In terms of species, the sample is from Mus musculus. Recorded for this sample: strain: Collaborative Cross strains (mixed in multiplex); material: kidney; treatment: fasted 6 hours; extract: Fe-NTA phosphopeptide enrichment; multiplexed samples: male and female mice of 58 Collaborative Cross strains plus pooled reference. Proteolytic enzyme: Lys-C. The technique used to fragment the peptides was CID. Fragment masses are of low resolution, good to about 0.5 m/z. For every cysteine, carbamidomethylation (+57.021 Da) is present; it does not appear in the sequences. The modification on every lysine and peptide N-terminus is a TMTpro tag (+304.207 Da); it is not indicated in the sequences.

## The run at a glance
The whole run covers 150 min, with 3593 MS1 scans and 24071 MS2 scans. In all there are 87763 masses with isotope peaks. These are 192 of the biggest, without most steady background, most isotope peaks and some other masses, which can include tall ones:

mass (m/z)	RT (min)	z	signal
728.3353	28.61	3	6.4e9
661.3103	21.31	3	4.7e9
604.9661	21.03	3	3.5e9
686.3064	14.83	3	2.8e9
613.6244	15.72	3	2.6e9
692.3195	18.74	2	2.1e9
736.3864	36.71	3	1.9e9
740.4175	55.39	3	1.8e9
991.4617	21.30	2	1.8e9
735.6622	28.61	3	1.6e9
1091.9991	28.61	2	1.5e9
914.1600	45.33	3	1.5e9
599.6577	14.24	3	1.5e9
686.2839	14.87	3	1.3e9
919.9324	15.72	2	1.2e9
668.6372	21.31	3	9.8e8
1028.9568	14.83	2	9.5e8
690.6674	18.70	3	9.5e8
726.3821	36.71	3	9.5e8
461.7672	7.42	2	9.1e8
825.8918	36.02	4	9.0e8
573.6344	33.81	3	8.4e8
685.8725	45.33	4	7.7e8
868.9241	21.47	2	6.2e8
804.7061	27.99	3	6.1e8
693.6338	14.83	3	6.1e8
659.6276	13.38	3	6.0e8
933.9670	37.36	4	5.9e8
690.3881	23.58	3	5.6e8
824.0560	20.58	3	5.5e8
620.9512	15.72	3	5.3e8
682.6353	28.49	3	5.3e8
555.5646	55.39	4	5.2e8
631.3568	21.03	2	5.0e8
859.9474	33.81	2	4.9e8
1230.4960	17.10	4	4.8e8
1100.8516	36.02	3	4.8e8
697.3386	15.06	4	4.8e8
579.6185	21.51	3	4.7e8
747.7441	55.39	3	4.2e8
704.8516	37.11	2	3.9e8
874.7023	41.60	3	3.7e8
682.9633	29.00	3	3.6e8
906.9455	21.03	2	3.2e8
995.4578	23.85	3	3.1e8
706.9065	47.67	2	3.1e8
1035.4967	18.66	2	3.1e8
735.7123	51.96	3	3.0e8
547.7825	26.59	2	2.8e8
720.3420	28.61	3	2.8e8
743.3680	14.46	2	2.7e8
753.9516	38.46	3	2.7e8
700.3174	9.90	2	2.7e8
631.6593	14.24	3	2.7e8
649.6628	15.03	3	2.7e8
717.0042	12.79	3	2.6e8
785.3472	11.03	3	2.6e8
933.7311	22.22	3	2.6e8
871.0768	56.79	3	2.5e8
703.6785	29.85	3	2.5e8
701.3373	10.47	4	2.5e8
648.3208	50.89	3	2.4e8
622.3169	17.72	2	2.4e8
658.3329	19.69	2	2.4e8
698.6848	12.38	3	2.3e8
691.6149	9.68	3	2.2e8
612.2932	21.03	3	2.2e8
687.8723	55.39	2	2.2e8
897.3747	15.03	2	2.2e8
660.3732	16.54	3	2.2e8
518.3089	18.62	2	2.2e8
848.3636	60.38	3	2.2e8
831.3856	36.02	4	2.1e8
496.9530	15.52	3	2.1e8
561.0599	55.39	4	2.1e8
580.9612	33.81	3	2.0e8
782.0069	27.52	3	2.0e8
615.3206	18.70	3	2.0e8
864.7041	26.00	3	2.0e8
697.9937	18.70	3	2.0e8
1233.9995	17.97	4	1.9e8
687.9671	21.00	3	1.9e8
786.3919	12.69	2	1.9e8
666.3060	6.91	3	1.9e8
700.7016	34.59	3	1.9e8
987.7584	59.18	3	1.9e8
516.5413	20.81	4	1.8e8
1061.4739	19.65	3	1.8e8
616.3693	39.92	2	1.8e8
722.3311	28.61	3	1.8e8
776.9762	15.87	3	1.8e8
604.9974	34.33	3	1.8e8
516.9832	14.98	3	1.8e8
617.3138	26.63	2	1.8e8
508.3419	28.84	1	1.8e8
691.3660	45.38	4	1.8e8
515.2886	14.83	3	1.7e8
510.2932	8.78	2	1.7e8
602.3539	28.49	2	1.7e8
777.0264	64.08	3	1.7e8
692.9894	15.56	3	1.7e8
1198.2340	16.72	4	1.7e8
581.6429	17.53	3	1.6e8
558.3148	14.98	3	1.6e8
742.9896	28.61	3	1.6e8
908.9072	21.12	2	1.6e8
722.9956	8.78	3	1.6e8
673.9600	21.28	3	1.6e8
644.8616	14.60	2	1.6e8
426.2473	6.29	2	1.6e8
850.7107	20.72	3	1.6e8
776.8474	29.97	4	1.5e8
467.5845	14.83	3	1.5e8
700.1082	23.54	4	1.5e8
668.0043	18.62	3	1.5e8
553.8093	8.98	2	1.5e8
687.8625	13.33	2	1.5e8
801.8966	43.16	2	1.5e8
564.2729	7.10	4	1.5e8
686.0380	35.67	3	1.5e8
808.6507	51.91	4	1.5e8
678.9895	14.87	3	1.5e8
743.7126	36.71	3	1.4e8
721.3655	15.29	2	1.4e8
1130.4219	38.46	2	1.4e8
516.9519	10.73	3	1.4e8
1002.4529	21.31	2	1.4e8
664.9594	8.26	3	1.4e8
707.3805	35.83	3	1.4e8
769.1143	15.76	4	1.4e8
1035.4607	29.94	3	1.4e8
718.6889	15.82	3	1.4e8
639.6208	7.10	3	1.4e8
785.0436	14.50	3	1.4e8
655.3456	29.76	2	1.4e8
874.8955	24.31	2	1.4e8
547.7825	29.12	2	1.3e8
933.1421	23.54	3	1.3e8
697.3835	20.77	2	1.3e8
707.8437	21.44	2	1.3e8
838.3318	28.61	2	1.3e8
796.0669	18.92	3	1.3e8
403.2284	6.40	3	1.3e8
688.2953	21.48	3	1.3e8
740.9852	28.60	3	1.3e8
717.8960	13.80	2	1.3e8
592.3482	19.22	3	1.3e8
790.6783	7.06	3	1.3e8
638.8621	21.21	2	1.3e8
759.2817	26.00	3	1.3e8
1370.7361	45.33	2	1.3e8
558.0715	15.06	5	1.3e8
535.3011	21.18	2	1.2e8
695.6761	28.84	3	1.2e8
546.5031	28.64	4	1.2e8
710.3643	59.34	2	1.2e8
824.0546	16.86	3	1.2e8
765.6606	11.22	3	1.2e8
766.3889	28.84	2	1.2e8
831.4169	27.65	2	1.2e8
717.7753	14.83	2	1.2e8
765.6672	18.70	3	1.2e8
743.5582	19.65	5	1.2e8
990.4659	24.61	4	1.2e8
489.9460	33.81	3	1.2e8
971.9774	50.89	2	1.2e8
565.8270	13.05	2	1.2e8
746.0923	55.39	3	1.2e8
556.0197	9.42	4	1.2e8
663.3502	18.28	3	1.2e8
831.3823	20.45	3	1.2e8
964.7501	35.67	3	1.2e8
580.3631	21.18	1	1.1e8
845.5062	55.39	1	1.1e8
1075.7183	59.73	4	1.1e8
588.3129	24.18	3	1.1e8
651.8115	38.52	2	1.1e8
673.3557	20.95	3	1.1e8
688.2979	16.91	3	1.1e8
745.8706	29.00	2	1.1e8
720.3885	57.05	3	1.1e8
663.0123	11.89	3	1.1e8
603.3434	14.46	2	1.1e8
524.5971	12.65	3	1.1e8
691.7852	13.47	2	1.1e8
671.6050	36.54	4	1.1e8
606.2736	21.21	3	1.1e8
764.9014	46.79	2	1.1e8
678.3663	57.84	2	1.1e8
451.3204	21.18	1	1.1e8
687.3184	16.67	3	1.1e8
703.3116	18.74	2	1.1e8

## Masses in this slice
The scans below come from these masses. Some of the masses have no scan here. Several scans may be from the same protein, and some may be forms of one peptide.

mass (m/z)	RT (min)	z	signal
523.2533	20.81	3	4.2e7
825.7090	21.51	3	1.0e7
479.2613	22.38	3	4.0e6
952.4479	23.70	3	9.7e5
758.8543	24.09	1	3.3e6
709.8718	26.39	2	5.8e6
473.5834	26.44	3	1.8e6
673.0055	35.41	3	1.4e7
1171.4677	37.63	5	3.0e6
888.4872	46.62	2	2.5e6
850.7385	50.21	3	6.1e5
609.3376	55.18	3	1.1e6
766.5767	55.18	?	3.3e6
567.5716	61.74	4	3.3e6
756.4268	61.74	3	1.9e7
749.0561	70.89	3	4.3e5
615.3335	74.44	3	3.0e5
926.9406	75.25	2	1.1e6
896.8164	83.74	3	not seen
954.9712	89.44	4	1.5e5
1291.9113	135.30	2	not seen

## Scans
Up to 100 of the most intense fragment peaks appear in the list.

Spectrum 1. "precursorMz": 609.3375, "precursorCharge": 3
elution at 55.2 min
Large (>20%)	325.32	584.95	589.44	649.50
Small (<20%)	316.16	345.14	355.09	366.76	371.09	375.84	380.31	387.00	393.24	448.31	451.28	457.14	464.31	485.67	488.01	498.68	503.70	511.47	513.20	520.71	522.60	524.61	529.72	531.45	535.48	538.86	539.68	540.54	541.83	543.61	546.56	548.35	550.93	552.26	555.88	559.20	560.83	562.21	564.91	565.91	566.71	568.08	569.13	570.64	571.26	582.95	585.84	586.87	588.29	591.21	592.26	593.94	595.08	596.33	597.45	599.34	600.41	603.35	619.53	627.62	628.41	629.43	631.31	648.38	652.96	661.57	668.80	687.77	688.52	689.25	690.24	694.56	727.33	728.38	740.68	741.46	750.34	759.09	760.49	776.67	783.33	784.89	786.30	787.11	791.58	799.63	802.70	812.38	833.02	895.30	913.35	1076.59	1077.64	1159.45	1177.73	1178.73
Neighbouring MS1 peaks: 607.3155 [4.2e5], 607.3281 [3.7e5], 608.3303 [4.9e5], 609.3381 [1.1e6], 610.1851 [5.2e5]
Fragment annotation: {"y1": 451.28, "y2": 552.26, "y3": 649.50, "y3 2+": 325.32, "y4": 750.34, "y4 2+": 375.84, "b6": 1076.59, "b7": 1177.73, "b7 2+": 589.44, "y3-H2O": 631.31, "y7-H3PO4 2+": 555.88, "b3-H2O": 600.41, "b6-H2O 2+": 529.72, "prec-H2O 3+": 603.35, "b6 isotope": 1077.64, "b7 isotope": 1178.73}
Call: ISLNT[Phospho]YTPTK 0.50; alternatively IS[Phospho]LNTYTPTK 0.40
The site of the modification is ambiguous.
Source protein: Inositol hexakisphosphate and diphosphoinositol-pentakisphosphate kinase (Ppip5k2, E9Q9J4)

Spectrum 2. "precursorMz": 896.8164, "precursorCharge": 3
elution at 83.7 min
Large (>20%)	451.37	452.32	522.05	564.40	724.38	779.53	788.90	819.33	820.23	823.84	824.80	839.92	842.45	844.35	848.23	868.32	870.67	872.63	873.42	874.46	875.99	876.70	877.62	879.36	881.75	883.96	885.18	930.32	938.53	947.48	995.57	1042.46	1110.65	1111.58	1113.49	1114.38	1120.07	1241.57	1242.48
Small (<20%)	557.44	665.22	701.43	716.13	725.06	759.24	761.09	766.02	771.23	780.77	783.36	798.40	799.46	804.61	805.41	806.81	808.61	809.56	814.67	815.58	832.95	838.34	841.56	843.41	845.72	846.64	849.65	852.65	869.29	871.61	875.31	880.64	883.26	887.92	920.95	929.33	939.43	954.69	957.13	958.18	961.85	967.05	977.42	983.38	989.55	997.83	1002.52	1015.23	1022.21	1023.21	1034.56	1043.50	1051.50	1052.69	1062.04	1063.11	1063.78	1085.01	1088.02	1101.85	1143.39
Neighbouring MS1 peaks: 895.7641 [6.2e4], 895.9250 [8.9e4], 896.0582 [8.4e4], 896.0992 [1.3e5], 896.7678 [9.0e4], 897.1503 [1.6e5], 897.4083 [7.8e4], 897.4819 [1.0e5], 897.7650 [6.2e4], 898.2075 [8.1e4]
Fragment annotation: {"y1": 451.37, "y2": 564.40, "y5": 881.75, "y6": 938.53, "y7": 1051.50, "y12 2+": 788.90, "y14 2+": 880.64, "b6": 929.33, "b7": 1042.46, "b8": 1113.49, "b9": 1241.57, "b14 2+": 875.99, "b19-H2O 2+": 1110.65, "y1 isotope": 452.32, "y6 isotope": 939.43, "b7 isotope": 1043.50, "y7 isotope": 1052.69, "b9 isotope": 1242.48}
Call: SVS[Phospho]EAALAQPEGLLGTDTLK 0.80; alternatively S[Phospho]VSEAALAQPEGLLGTDTLK 0.15
The site of the modification is ambiguous.
Source protein: Hormone-sensitive lipase (Lipe, P54310)

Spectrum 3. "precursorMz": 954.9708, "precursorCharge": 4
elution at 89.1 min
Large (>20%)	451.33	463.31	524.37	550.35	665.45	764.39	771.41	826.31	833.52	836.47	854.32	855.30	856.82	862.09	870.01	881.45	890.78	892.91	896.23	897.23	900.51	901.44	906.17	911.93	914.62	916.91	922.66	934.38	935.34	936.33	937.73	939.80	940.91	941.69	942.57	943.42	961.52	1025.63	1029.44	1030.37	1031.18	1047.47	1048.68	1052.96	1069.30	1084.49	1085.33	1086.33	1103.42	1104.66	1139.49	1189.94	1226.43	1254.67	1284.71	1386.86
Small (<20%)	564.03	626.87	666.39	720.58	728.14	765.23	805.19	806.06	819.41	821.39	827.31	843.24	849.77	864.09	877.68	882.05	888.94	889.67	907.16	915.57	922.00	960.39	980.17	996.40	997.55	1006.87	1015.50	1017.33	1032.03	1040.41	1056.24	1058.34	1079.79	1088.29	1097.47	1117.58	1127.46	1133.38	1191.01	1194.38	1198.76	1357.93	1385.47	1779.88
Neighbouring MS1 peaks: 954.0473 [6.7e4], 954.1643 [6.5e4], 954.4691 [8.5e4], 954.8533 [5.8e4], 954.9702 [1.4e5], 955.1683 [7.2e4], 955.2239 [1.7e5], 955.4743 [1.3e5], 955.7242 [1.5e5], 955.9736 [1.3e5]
Fragment annotation: {"y1": 451.33, "y2": 550.35, "y3": 665.45, "y4": 764.39, "y7": 1047.47, "y7 2+": 524.37, "y18 2+": 1139.49, "b2": 463.31, "b7": 900.51, "b8": 1029.44, "b19 2+": 1127.46, "y17-H3PO4 2+": 1025.63, "b15-H3PO4 2+": 870.01, "b16-H3PO4 2+": 934.38, "y3 isotope": 666.39, "y4 isotope": 765.23, "b7 isotope": 901.44}
Call: SAPPAGDEPLAETES[Phospho]ESEAELAGFSPVVDVK 0.35; alternatively SAPPAGDEPLAETESESEAELAGFS[Phospho]PVVDVK 0.20; alternatively SAPPAGDEPLAET[Phospho]ESESEAELAGFSPVVDVK 0.20; alternatively SAPPAGDEPLAETESES[Phospho]EAELAGFSPVVDVK 0.20
The site of the modification is ambiguous.
Source protein: Reticulophagy regulator 2 (Retreg2, Q6NS82)

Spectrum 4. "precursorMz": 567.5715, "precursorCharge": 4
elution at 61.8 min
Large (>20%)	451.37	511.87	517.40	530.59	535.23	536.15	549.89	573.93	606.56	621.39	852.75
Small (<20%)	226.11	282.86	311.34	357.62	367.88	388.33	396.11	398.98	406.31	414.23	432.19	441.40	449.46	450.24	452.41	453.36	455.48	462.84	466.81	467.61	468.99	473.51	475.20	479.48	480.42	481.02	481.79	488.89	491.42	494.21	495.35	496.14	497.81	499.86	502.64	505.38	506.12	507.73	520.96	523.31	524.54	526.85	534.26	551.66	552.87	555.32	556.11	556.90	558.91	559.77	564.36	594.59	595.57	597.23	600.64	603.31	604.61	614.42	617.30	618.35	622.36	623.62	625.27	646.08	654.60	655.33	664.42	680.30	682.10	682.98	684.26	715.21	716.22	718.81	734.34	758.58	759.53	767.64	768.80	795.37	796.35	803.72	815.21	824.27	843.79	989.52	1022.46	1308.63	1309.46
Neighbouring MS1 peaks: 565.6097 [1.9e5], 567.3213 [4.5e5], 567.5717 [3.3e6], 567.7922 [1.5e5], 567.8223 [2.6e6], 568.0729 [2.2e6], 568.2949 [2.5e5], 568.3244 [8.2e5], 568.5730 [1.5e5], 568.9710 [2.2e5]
Fragment annotation: {"y1": 451.37, "y2": 564.36, "y2 2+": 282.86, "y3": 621.39, "y4": 734.34, "y4 2+": 367.88, "y7 2+": 530.59, "y9 2+": 623.62, "b1": 406.31, "b2": 534.26, "b3": 715.21, "b6": 1022.46, "b6 2+": 511.87, "b9": 1308.63, "b11 2+": 767.64, "b12 2+": 824.27, "b13 2+": 852.75, "b3-H3PO4": 617.30, "b4-NH3": 795.37, "b7-H3PO4 2+": 491.42, "b8-H3PO4 2+": 555.32, "b11-H3PO4 2+": 718.81, "b11-H2O 2+": 758.58, "b13-H3PO4 2+": 803.72, "y1 isotope": 452.41, "b3-H3PO4 isotope": 618.35, "y3 isotope": 622.36, "b3 isotope": 716.22, "b4-NH3 isotope": 796.35, "b9 isotope": 1309.46}
Call: TQT[Phospho]PPLGQTPQLGLK 0.95
Source protein: Eukaryotic translation initiation factor 4 gamma 2 (Eif4g2, Q62448)

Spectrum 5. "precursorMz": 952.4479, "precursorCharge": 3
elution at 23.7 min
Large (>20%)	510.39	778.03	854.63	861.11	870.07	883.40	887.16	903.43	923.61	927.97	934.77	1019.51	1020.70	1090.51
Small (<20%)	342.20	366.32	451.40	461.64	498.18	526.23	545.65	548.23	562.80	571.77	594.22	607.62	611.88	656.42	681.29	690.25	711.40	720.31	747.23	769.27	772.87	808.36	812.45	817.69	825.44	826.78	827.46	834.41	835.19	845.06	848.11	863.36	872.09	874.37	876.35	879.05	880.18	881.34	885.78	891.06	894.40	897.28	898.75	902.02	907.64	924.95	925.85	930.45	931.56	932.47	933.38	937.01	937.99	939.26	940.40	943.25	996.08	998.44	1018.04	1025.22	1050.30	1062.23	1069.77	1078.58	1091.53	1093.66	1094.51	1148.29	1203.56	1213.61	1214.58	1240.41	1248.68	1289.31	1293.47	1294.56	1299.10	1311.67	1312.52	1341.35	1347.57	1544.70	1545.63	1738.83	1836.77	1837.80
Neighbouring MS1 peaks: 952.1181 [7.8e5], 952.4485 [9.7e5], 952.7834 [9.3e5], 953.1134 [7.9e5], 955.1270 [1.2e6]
Fragment annotation: {"y5": 594.22, "y6": 681.29, "y8": 825.44, "y10": 1019.51, "y10 2+": 510.39, "y11": 1090.51, "y12": 1203.56, "y15": 1544.70, "y15 2+": 772.87, "b9": 1311.67, "b13 2+": 883.40, "b14": 1836.77, "b21 2+": 1248.68, "b23 2+": 1341.35, "y3-H2O": 342.20, "b4-H3PO4": 711.40, "b8-H3PO4 2+": 571.77, "b9-H3PO4": 1213.61, "b9-NH3": 1294.56, "b9-H3PO4 2+": 607.62, "b11-H3PO4 2+": 720.31, "b12-H3PO4 2+": 778.03, "b13-H3PO4 2+": 834.41, "b14-H3PO4": 1738.83, "b14-H3PO4 2+": 870.07, "y16 2+ or y8-NH3": 808.36, "y10 isotope": 1020.70, "y11 isotope": 1091.53, "b9-H3PO4 isotope": 1214.58, "b9 isotope": 1312.52, "y15 isotope": 1545.63, "b14 isotope": 1837.80}
Call: HS[Phospho]LSSESQAPEDIAPPGSSPHANR 0.30; alternatively HSLSS[Phospho]ESQAPEDIAPPGSSPHANR 0.30; alternatively HSLS[Phospho]SESQAPEDIAPPGSSPHANR 0.25; alternatively HSLSSES[Phospho]QAPEDIAPPGSSPHANR 0.10
The site of the modification is ambiguous.
Source protein: Epidermal growth factor receptor kinase substrate 8-like protein 2 (Eps8l2, Q99K30)

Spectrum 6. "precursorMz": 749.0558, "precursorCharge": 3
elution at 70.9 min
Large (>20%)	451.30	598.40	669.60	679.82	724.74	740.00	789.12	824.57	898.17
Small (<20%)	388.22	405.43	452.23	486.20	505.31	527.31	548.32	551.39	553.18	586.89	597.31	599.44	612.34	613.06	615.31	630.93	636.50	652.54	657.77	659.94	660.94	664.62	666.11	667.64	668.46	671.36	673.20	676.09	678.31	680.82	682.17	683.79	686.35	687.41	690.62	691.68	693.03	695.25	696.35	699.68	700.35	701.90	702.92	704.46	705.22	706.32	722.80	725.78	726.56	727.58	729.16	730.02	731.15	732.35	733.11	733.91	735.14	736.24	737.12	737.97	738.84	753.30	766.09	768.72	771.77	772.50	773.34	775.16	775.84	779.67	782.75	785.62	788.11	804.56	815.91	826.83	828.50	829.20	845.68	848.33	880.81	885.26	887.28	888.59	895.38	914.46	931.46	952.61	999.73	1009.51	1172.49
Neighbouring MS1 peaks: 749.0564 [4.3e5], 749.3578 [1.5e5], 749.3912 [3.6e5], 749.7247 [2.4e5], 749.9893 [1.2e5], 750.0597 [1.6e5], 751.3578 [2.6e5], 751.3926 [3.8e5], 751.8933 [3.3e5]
Fragment annotation: {"y1": 451.30, "y2": 598.40, "y3": 669.60, "b1": 486.20, "b3": 696.35, "b5": 895.38, "b6": 952.61, "b7": 1009.51, "b8": 1172.49, "b8 2+": 586.89, "b10 2+": 679.82, "b11 2+": 753.30, "b12 2+": 789.12, "b14 2+": 898.17, "b4-H3PO4": 726.56, "b12-H3PO4 2+": 740.00, "y12 2+ or b13-H3PO4 2+": 775.84, "b13 2+ or b4": 824.57, "y1 isotope": 452.23, "y2 isotope": 599.44}
Call: T[Phospho]PIQAGGYGEFAAFK 0.99
Source protein: Isoform 1 of Serine/threonine-protein kinase B-raf (Braf, P28028-1)

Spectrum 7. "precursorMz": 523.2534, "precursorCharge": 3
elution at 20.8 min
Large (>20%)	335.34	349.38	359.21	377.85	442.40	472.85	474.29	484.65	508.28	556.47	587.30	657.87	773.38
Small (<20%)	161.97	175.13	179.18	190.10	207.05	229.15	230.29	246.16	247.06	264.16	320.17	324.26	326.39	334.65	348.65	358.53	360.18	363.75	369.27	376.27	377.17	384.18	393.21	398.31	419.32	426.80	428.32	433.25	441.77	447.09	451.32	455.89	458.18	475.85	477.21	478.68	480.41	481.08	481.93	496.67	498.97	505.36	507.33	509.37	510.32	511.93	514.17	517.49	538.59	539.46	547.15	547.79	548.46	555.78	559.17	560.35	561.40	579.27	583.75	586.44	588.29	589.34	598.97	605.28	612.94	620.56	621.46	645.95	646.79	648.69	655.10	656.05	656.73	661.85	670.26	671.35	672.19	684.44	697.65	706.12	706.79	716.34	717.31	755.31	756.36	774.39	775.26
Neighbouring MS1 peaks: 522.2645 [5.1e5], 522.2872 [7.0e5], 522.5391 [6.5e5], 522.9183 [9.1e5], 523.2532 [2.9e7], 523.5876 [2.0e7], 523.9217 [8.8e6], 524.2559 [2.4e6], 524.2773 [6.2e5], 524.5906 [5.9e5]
Fragment annotation: none
Call: unassigned

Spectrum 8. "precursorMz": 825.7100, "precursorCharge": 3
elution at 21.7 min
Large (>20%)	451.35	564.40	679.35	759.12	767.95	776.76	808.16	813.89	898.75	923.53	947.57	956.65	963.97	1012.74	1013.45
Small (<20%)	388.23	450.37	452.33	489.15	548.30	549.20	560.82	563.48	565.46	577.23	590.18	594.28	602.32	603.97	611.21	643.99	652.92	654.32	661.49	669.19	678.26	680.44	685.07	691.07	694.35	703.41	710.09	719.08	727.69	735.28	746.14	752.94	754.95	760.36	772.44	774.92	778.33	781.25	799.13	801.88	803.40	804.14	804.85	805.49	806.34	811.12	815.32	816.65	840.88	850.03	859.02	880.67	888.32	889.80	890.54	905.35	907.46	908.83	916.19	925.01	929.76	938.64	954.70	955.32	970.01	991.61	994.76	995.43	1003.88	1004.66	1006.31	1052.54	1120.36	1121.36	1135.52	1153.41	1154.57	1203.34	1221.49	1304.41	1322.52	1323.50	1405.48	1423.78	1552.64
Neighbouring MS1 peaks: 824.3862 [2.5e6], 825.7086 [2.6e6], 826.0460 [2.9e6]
Fragment annotation: {"y1": 451.35, "y2": 564.40, "y3": 679.35, "y4": 808.16, "y6": 1052.54, "y7": 1153.41, "y11 2+": 815.32, "y12 2+": 859.02, "b4": 759.12, "b6": 1006.31, "b7": 1120.36, "b8": 1221.49, "b8 2+": 611.21, "b9": 1322.52, "b11": 1552.64, "b11 2+": 776.76, "b13 2+": 898.75, "b14 2+": 956.65, "b15 2+": 1012.74, "y5-H2O": 905.35, "y7-H2O": 1135.52, "b9-H2O 2+": 652.92, "b10-H2O 2+": 703.41, "b11-H2O 2+": 767.95, "b14-H3PO4 2+": 907.46, "b14-H2O 2+": 947.57, "b15-H3PO4 2+": 963.97, "b15-H2O 2+": 1003.88, "b13-H3PO4 2+ or y12-H2O 2+": 850.03, "y5 or y13 2+": 923.53, "y1 isotope": 452.33, "y2 isotope": 565.46, "y3 isotope": 680.44, "b7 isotope": 1121.36, "y7 isotope": 1154.57, "b9 isotope": 1323.50}
Call: GS[Phospho]TESCNTTTEDEDLK 0.70; alternatively GST[Phospho]ESCNTTTEDEDLK 0.25
The site of the modification is ambiguous.
Source protein: Calcium/calmodulin-dependent protein kinase type II subunit gamma (Camk2g, Q923T9)

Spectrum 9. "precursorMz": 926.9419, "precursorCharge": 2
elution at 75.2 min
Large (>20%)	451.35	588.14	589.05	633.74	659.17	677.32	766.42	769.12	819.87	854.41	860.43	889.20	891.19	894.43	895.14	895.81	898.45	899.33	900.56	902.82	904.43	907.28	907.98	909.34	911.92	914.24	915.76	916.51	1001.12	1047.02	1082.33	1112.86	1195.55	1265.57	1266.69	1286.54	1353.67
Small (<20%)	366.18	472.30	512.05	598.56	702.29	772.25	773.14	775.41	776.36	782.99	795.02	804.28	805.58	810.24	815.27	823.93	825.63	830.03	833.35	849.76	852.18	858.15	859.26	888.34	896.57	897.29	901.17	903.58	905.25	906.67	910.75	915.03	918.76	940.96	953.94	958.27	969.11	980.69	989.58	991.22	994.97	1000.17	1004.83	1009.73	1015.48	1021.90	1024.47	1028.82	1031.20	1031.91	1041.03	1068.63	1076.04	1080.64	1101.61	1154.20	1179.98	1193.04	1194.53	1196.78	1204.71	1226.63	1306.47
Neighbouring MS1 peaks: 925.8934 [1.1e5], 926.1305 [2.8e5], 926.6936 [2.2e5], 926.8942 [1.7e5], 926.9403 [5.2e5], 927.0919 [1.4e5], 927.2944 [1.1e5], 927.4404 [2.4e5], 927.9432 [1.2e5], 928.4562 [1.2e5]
Fragment annotation: {"y5": 588.14, "y6": 659.17, "y7": 772.25, "b5": 805.58, "b8": 1194.53, "b9": 1265.57, "b6-H2O": 916.51}
Call: AAVQMEFLASSES[Phospho]V 0.30; alternatively AAVQMEFLASS[Phospho]ESV 0.15
The site of the modification is ambiguous.
Source protein: Solute carrier family 2, facilitated glucose transporter member 2 (Slc2a2, P14246), if the peptide is right

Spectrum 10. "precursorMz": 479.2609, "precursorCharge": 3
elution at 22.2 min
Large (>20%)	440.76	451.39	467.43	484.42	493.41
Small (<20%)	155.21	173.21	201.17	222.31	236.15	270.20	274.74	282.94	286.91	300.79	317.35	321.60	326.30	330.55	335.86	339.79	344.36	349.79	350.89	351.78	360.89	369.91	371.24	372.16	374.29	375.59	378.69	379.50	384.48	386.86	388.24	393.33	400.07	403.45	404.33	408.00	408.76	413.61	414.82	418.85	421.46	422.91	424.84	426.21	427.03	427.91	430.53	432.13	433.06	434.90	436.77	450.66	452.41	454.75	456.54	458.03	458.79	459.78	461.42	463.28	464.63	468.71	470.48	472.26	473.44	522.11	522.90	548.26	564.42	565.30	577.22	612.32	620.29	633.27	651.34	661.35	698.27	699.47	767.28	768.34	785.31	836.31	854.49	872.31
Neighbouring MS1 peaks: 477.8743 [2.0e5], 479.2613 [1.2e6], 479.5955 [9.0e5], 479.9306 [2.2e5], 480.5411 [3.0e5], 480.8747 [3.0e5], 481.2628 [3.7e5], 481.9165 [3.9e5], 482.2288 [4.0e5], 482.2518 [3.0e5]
Fragment annotation: {"y1": 451.39, "y2": 564.42, "y2 2+": 282.94, "y3": 651.34, "y4 2+": 369.91, "b3": 698.27, "b3 2+": 349.79, "b4": 785.31, "b4 2+": 393.33, "b5": 872.31, "b5 2+": 436.77, "b6 2+": 493.41, "b4-H3PO4 2+": 344.36, "b5-H2O 2+": 427.91, "b6-H2O 2+": 484.42, "y1 isotope": 452.41, "y2 isotope": 565.30}
Call: S[Phospho]PESSLK 0.80; alternatively S[Phospho]PESSIK 0.15
Mass alone cannot separate the I and L versions.
Source protein: Histone-lysine N-methyltransferase, H3 lysine-79 specific (Dot1l, H9LAN6)

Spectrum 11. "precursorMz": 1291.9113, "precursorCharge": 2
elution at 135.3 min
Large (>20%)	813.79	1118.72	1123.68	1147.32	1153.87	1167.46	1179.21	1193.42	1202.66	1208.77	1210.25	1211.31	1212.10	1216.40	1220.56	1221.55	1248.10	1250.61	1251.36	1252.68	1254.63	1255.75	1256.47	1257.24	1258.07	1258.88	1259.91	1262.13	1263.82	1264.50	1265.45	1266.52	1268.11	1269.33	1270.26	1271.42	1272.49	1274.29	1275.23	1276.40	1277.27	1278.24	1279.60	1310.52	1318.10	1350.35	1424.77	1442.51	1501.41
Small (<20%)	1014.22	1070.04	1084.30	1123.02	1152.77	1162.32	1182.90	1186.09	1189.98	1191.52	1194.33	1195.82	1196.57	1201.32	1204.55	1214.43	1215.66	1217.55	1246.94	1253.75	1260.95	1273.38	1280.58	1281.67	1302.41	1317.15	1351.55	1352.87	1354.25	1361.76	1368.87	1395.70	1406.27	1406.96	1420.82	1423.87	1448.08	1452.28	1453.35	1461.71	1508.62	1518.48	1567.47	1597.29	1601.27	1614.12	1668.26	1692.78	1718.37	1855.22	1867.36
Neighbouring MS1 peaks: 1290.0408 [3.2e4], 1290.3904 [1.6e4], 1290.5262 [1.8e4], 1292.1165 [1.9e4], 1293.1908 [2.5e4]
Fragment annotation: none
Call: no reliable match

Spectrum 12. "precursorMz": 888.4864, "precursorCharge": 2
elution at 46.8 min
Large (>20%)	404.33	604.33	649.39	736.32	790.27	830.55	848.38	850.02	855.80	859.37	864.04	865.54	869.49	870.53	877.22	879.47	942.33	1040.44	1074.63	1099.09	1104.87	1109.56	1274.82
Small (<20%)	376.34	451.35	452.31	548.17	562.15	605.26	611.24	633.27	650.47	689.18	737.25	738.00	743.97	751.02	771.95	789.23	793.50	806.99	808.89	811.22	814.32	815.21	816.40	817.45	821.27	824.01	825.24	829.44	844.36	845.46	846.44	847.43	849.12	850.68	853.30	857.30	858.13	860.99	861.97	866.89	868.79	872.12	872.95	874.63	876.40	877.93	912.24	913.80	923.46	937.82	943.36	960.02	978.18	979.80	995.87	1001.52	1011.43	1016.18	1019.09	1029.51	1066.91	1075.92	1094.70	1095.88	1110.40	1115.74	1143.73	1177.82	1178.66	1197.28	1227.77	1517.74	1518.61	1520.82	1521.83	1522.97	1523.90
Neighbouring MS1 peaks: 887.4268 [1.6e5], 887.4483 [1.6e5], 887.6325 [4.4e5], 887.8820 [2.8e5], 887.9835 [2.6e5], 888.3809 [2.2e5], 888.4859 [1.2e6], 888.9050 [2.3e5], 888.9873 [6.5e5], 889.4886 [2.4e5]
Fragment annotation: {"y1": 451.35, "y3": 649.39, "y4": 736.32, "y7": 1074.63, "b1": 404.33, "b5": 912.24, "b6": 1040.44, "y5-H2O": 846.44, "y8-H3PO4": 1143.73, "b3-H3PO4": 604.33, "b5-H3PO4": 814.32, "b7-H3PO4": 1029.51, "b7-H2O": 1109.56, "b9-H3PO4": 1227.77, "a1": 376.34, "prec-H2O 2+": 879.47, "b3-H3PO4 isotope": 605.26, "y3 isotope": 650.47, "y4 isotope": 737.25, "b5-H3PO4 isotope": 815.21, "y5-H2O isotope": 847.43}
Call: VMS[Phospho]PLQSPTK 0.99
Source protein: Pleckstrin homology domain-containing family A member 7 (Plekha7, Q3UIL6)

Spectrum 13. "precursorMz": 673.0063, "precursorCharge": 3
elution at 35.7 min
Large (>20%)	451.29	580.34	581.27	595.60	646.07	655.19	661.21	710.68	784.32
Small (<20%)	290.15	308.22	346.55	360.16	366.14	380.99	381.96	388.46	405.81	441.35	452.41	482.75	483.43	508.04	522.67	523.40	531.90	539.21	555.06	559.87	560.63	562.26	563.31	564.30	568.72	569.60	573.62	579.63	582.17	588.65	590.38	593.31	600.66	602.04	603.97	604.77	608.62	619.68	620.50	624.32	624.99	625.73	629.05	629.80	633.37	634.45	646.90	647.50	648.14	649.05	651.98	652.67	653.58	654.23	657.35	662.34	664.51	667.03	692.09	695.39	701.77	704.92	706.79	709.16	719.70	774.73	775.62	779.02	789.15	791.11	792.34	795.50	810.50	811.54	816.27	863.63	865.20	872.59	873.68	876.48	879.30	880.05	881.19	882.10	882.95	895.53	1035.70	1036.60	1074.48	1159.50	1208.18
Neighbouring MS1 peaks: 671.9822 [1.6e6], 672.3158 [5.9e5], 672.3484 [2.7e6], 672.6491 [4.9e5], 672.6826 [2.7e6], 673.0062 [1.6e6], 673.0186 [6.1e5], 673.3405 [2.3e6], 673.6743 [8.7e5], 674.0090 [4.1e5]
Fragment annotation: {"y1": 451.29, "y2": 580.34, "y3": 709.16, "y4": 810.50, "b9 2+": 655.19, "b11 2+": 784.32, "b7-H2O 2+": 559.87, "b8-H2O 2+": 595.60, "b9-H2O 2+": 646.07, "b10-H2O 2+": 710.68, "b11-H2O 2+": 774.73, "y1 isotope": 452.41, "y2 isotope": 581.27}
Call: GSITEYT[Phospho]ATEEK 0.70; alternatively GSITEY[Phospho]TATEEK 0.10; alternatively GS[Phospho]ITEYTATEEK 0.10; alternatively GSIT[Phospho]EYTATEEK 0.10
The site of the modification is ambiguous.
Source protein: BCL2/adenovirus E1B 19 kDa protein-interacting protein 2 (Bnip2, O54940)

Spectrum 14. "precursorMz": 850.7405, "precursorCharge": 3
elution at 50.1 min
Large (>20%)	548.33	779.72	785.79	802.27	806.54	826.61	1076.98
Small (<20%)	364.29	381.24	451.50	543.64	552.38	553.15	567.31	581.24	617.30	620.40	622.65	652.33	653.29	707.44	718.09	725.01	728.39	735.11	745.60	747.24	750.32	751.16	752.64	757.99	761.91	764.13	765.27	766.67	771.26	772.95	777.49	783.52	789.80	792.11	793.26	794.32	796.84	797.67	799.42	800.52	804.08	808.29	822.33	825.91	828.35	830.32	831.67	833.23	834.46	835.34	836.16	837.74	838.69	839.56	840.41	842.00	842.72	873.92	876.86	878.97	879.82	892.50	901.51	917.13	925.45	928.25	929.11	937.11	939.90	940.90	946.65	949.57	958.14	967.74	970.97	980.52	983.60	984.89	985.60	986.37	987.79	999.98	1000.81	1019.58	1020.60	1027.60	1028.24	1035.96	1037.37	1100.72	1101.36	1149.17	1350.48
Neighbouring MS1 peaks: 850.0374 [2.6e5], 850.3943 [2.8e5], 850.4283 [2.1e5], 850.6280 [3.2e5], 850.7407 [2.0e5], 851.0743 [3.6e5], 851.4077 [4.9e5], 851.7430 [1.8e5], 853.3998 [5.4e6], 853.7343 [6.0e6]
Fragment annotation: {"y3": 381.24, "y5": 581.24, "y6": 652.33, "y8": 838.69, "y11 2+": 552.38, "y15 2+": 785.79, "b3": 620.40, "b4": 707.44, "b5": 806.54, "b7": 980.52, "b17 2+": 985.60, "y9-NH3": 892.50, "y13-H3PO4 2+": 622.65, "y19-H3PO4 2+": 917.13, "b20-H3PO4 2+": 1100.72, "b21-H3PO4 2+": 1149.17, "y6 isotope": 653.29}
Call: DSLSVSSNDAS[Phospho]PPASVASLQPH 0.85
Source protein: Triple functional domain protein (Trio, Q0KL02)

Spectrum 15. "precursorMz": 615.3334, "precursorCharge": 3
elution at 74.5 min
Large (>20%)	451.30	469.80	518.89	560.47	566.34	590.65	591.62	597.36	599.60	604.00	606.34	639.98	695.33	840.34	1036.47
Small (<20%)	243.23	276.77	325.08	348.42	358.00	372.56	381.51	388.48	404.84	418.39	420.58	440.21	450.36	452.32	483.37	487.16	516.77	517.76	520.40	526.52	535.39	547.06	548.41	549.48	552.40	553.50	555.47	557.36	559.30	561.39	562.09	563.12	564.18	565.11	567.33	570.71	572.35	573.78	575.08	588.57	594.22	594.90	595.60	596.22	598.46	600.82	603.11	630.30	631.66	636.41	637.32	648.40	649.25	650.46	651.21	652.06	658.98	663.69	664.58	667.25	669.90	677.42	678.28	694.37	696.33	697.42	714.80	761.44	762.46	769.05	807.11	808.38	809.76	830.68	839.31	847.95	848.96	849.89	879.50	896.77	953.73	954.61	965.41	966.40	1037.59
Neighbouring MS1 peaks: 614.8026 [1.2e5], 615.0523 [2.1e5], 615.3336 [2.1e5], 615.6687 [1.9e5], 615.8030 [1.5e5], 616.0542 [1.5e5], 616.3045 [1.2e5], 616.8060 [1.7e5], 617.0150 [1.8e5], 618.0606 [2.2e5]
Fragment annotation: {"y1": 451.30, "y2": 566.34, "y3": 695.33, "y4": 808.38, "y4 2+": 404.84, "y5": 879.50, "y8 2+": 630.30, "b1": 418.39, "b5": 965.41, "b5 2+": 483.37, "b6": 1036.47, "b6 2+": 518.89, "b8 2+": 639.98, "b9 2+": 697.42, "y2-H2O": 548.41, "y3-H2O": 677.42, "b4-H2O": 761.44, "b6-H3PO4 2+": 469.80, "b7-H3PO4 2+": 526.52, "b8-H3PO4 2+": 590.65, "b9-H3PO4 2+": 648.40, "a2": 557.36, "y1 isotope": 452.32, "y2 isotope": 567.33, "y3 isotope": 696.33, "b4-H2O isotope": 762.46, "b5 isotope": 966.40, "b6 isotope": 1037.59}
Call: IS[Phospho]PPWALEDK 0.90; alternatively Y[Phospho]M[Oxidation]LRANMIK 0.05
The evidence is split between these peptides.

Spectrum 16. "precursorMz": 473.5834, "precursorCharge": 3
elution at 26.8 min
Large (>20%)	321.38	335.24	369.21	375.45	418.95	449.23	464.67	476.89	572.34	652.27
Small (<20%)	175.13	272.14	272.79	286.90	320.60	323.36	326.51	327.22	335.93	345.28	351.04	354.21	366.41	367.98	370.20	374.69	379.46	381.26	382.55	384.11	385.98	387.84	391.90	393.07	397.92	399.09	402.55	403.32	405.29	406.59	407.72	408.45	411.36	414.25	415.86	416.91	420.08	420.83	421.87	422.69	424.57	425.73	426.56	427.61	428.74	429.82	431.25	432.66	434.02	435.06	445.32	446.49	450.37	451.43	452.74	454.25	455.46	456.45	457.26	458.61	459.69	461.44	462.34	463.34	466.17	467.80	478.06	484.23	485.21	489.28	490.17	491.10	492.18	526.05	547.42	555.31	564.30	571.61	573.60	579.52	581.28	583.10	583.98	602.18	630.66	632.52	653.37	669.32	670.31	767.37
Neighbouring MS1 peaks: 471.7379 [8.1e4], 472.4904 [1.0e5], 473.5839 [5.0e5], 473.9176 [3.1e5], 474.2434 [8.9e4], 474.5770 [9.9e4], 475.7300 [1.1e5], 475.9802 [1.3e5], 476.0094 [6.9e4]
Fragment annotation: {"y1": 175.13, "y3": 369.21, "y4": 484.23, "y5": 555.31, "y6": 652.27, "y7 2+": 375.45, "b2": 489.28, "b3": 670.31, "b5 2+": 432.66, "b3-H3PO4": 572.34, "b7-H3PO4 2+": 476.89, "prec-H2O 3+": 467.80, "y3 isotope": 370.20, "y4 isotope": 485.21, "b2 isotope": 490.17, "y6 isotope": 653.37}
Call: ALT[Phospho]PPADPPR 0.99
Source protein: PDZ and LIM domain protein 7 (Pdlim7, Q3TJD7)

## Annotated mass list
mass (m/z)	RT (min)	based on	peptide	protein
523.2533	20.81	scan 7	unlabelled	-
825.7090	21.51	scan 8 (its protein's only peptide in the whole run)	GS[Phospho]TESCNTTTEDEDLK (site uncertain)	Camk2g (rests on one peptide)
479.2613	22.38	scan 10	S[Phospho]PESSLK (I or L uncertain)	Dot1l
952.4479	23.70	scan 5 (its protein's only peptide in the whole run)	HS[Phospho]LSSESQAPEDIAPPGSSPHANR (site uncertain)	Eps8l2 (rests on one peptide)
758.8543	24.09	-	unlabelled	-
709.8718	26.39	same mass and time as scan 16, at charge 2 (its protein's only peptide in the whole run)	ALT[Phospho]PPADPPR	Pdlim7 (rests on one peptide)
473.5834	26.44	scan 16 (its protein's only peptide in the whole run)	ALT[Phospho]PPADPPR	Pdlim7 (rests on one peptide)
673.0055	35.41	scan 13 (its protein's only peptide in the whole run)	GSITEYT[Phospho]ATEEK (site uncertain)	Bnip2 (rests on one peptide)
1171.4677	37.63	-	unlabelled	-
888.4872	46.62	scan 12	VMS[Phospho]PLQSPTK	Plekha7
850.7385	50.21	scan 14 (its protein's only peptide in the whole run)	DSLSVSSNDAS[Phospho]PPASVASLQPH	Trio (rests on one peptide)
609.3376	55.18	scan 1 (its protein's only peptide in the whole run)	ISLNT[Phospho]YTPTK (site uncertain)	Ppip5k2 (rests on one peptide)
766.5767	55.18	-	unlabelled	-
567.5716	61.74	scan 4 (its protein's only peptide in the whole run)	TQT[Phospho]PPLGQTPQLGLK	Eif4g2 (rests on one peptide)
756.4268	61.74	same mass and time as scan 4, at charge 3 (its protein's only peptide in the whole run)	TQT[Phospho]PPLGQTPQLGLK	Eif4g2 (rests on one peptide)
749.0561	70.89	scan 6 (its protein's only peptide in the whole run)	T[Phospho]PIQAGGYGEFAAFK	Braf (rests on one peptide)
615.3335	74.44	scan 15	IS[Phospho]PPWALEDK	-
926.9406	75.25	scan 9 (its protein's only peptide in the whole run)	AAVQMEFLASSES[Phospho]V (only a guess)	Slc2a2, if the peptide is right (rests on one peptide)
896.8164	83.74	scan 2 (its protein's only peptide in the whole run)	SVS[Phospho]EAALAQPEGLLGTDTLK (site uncertain)	Lipe (rests on one peptide)
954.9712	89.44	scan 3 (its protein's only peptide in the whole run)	SAPPAGDEPLAETES[Phospho]ESEAELAGFSPVVDVK (site uncertain)	Retreg2 (rests on one peptide)
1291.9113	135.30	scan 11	unlabelled	-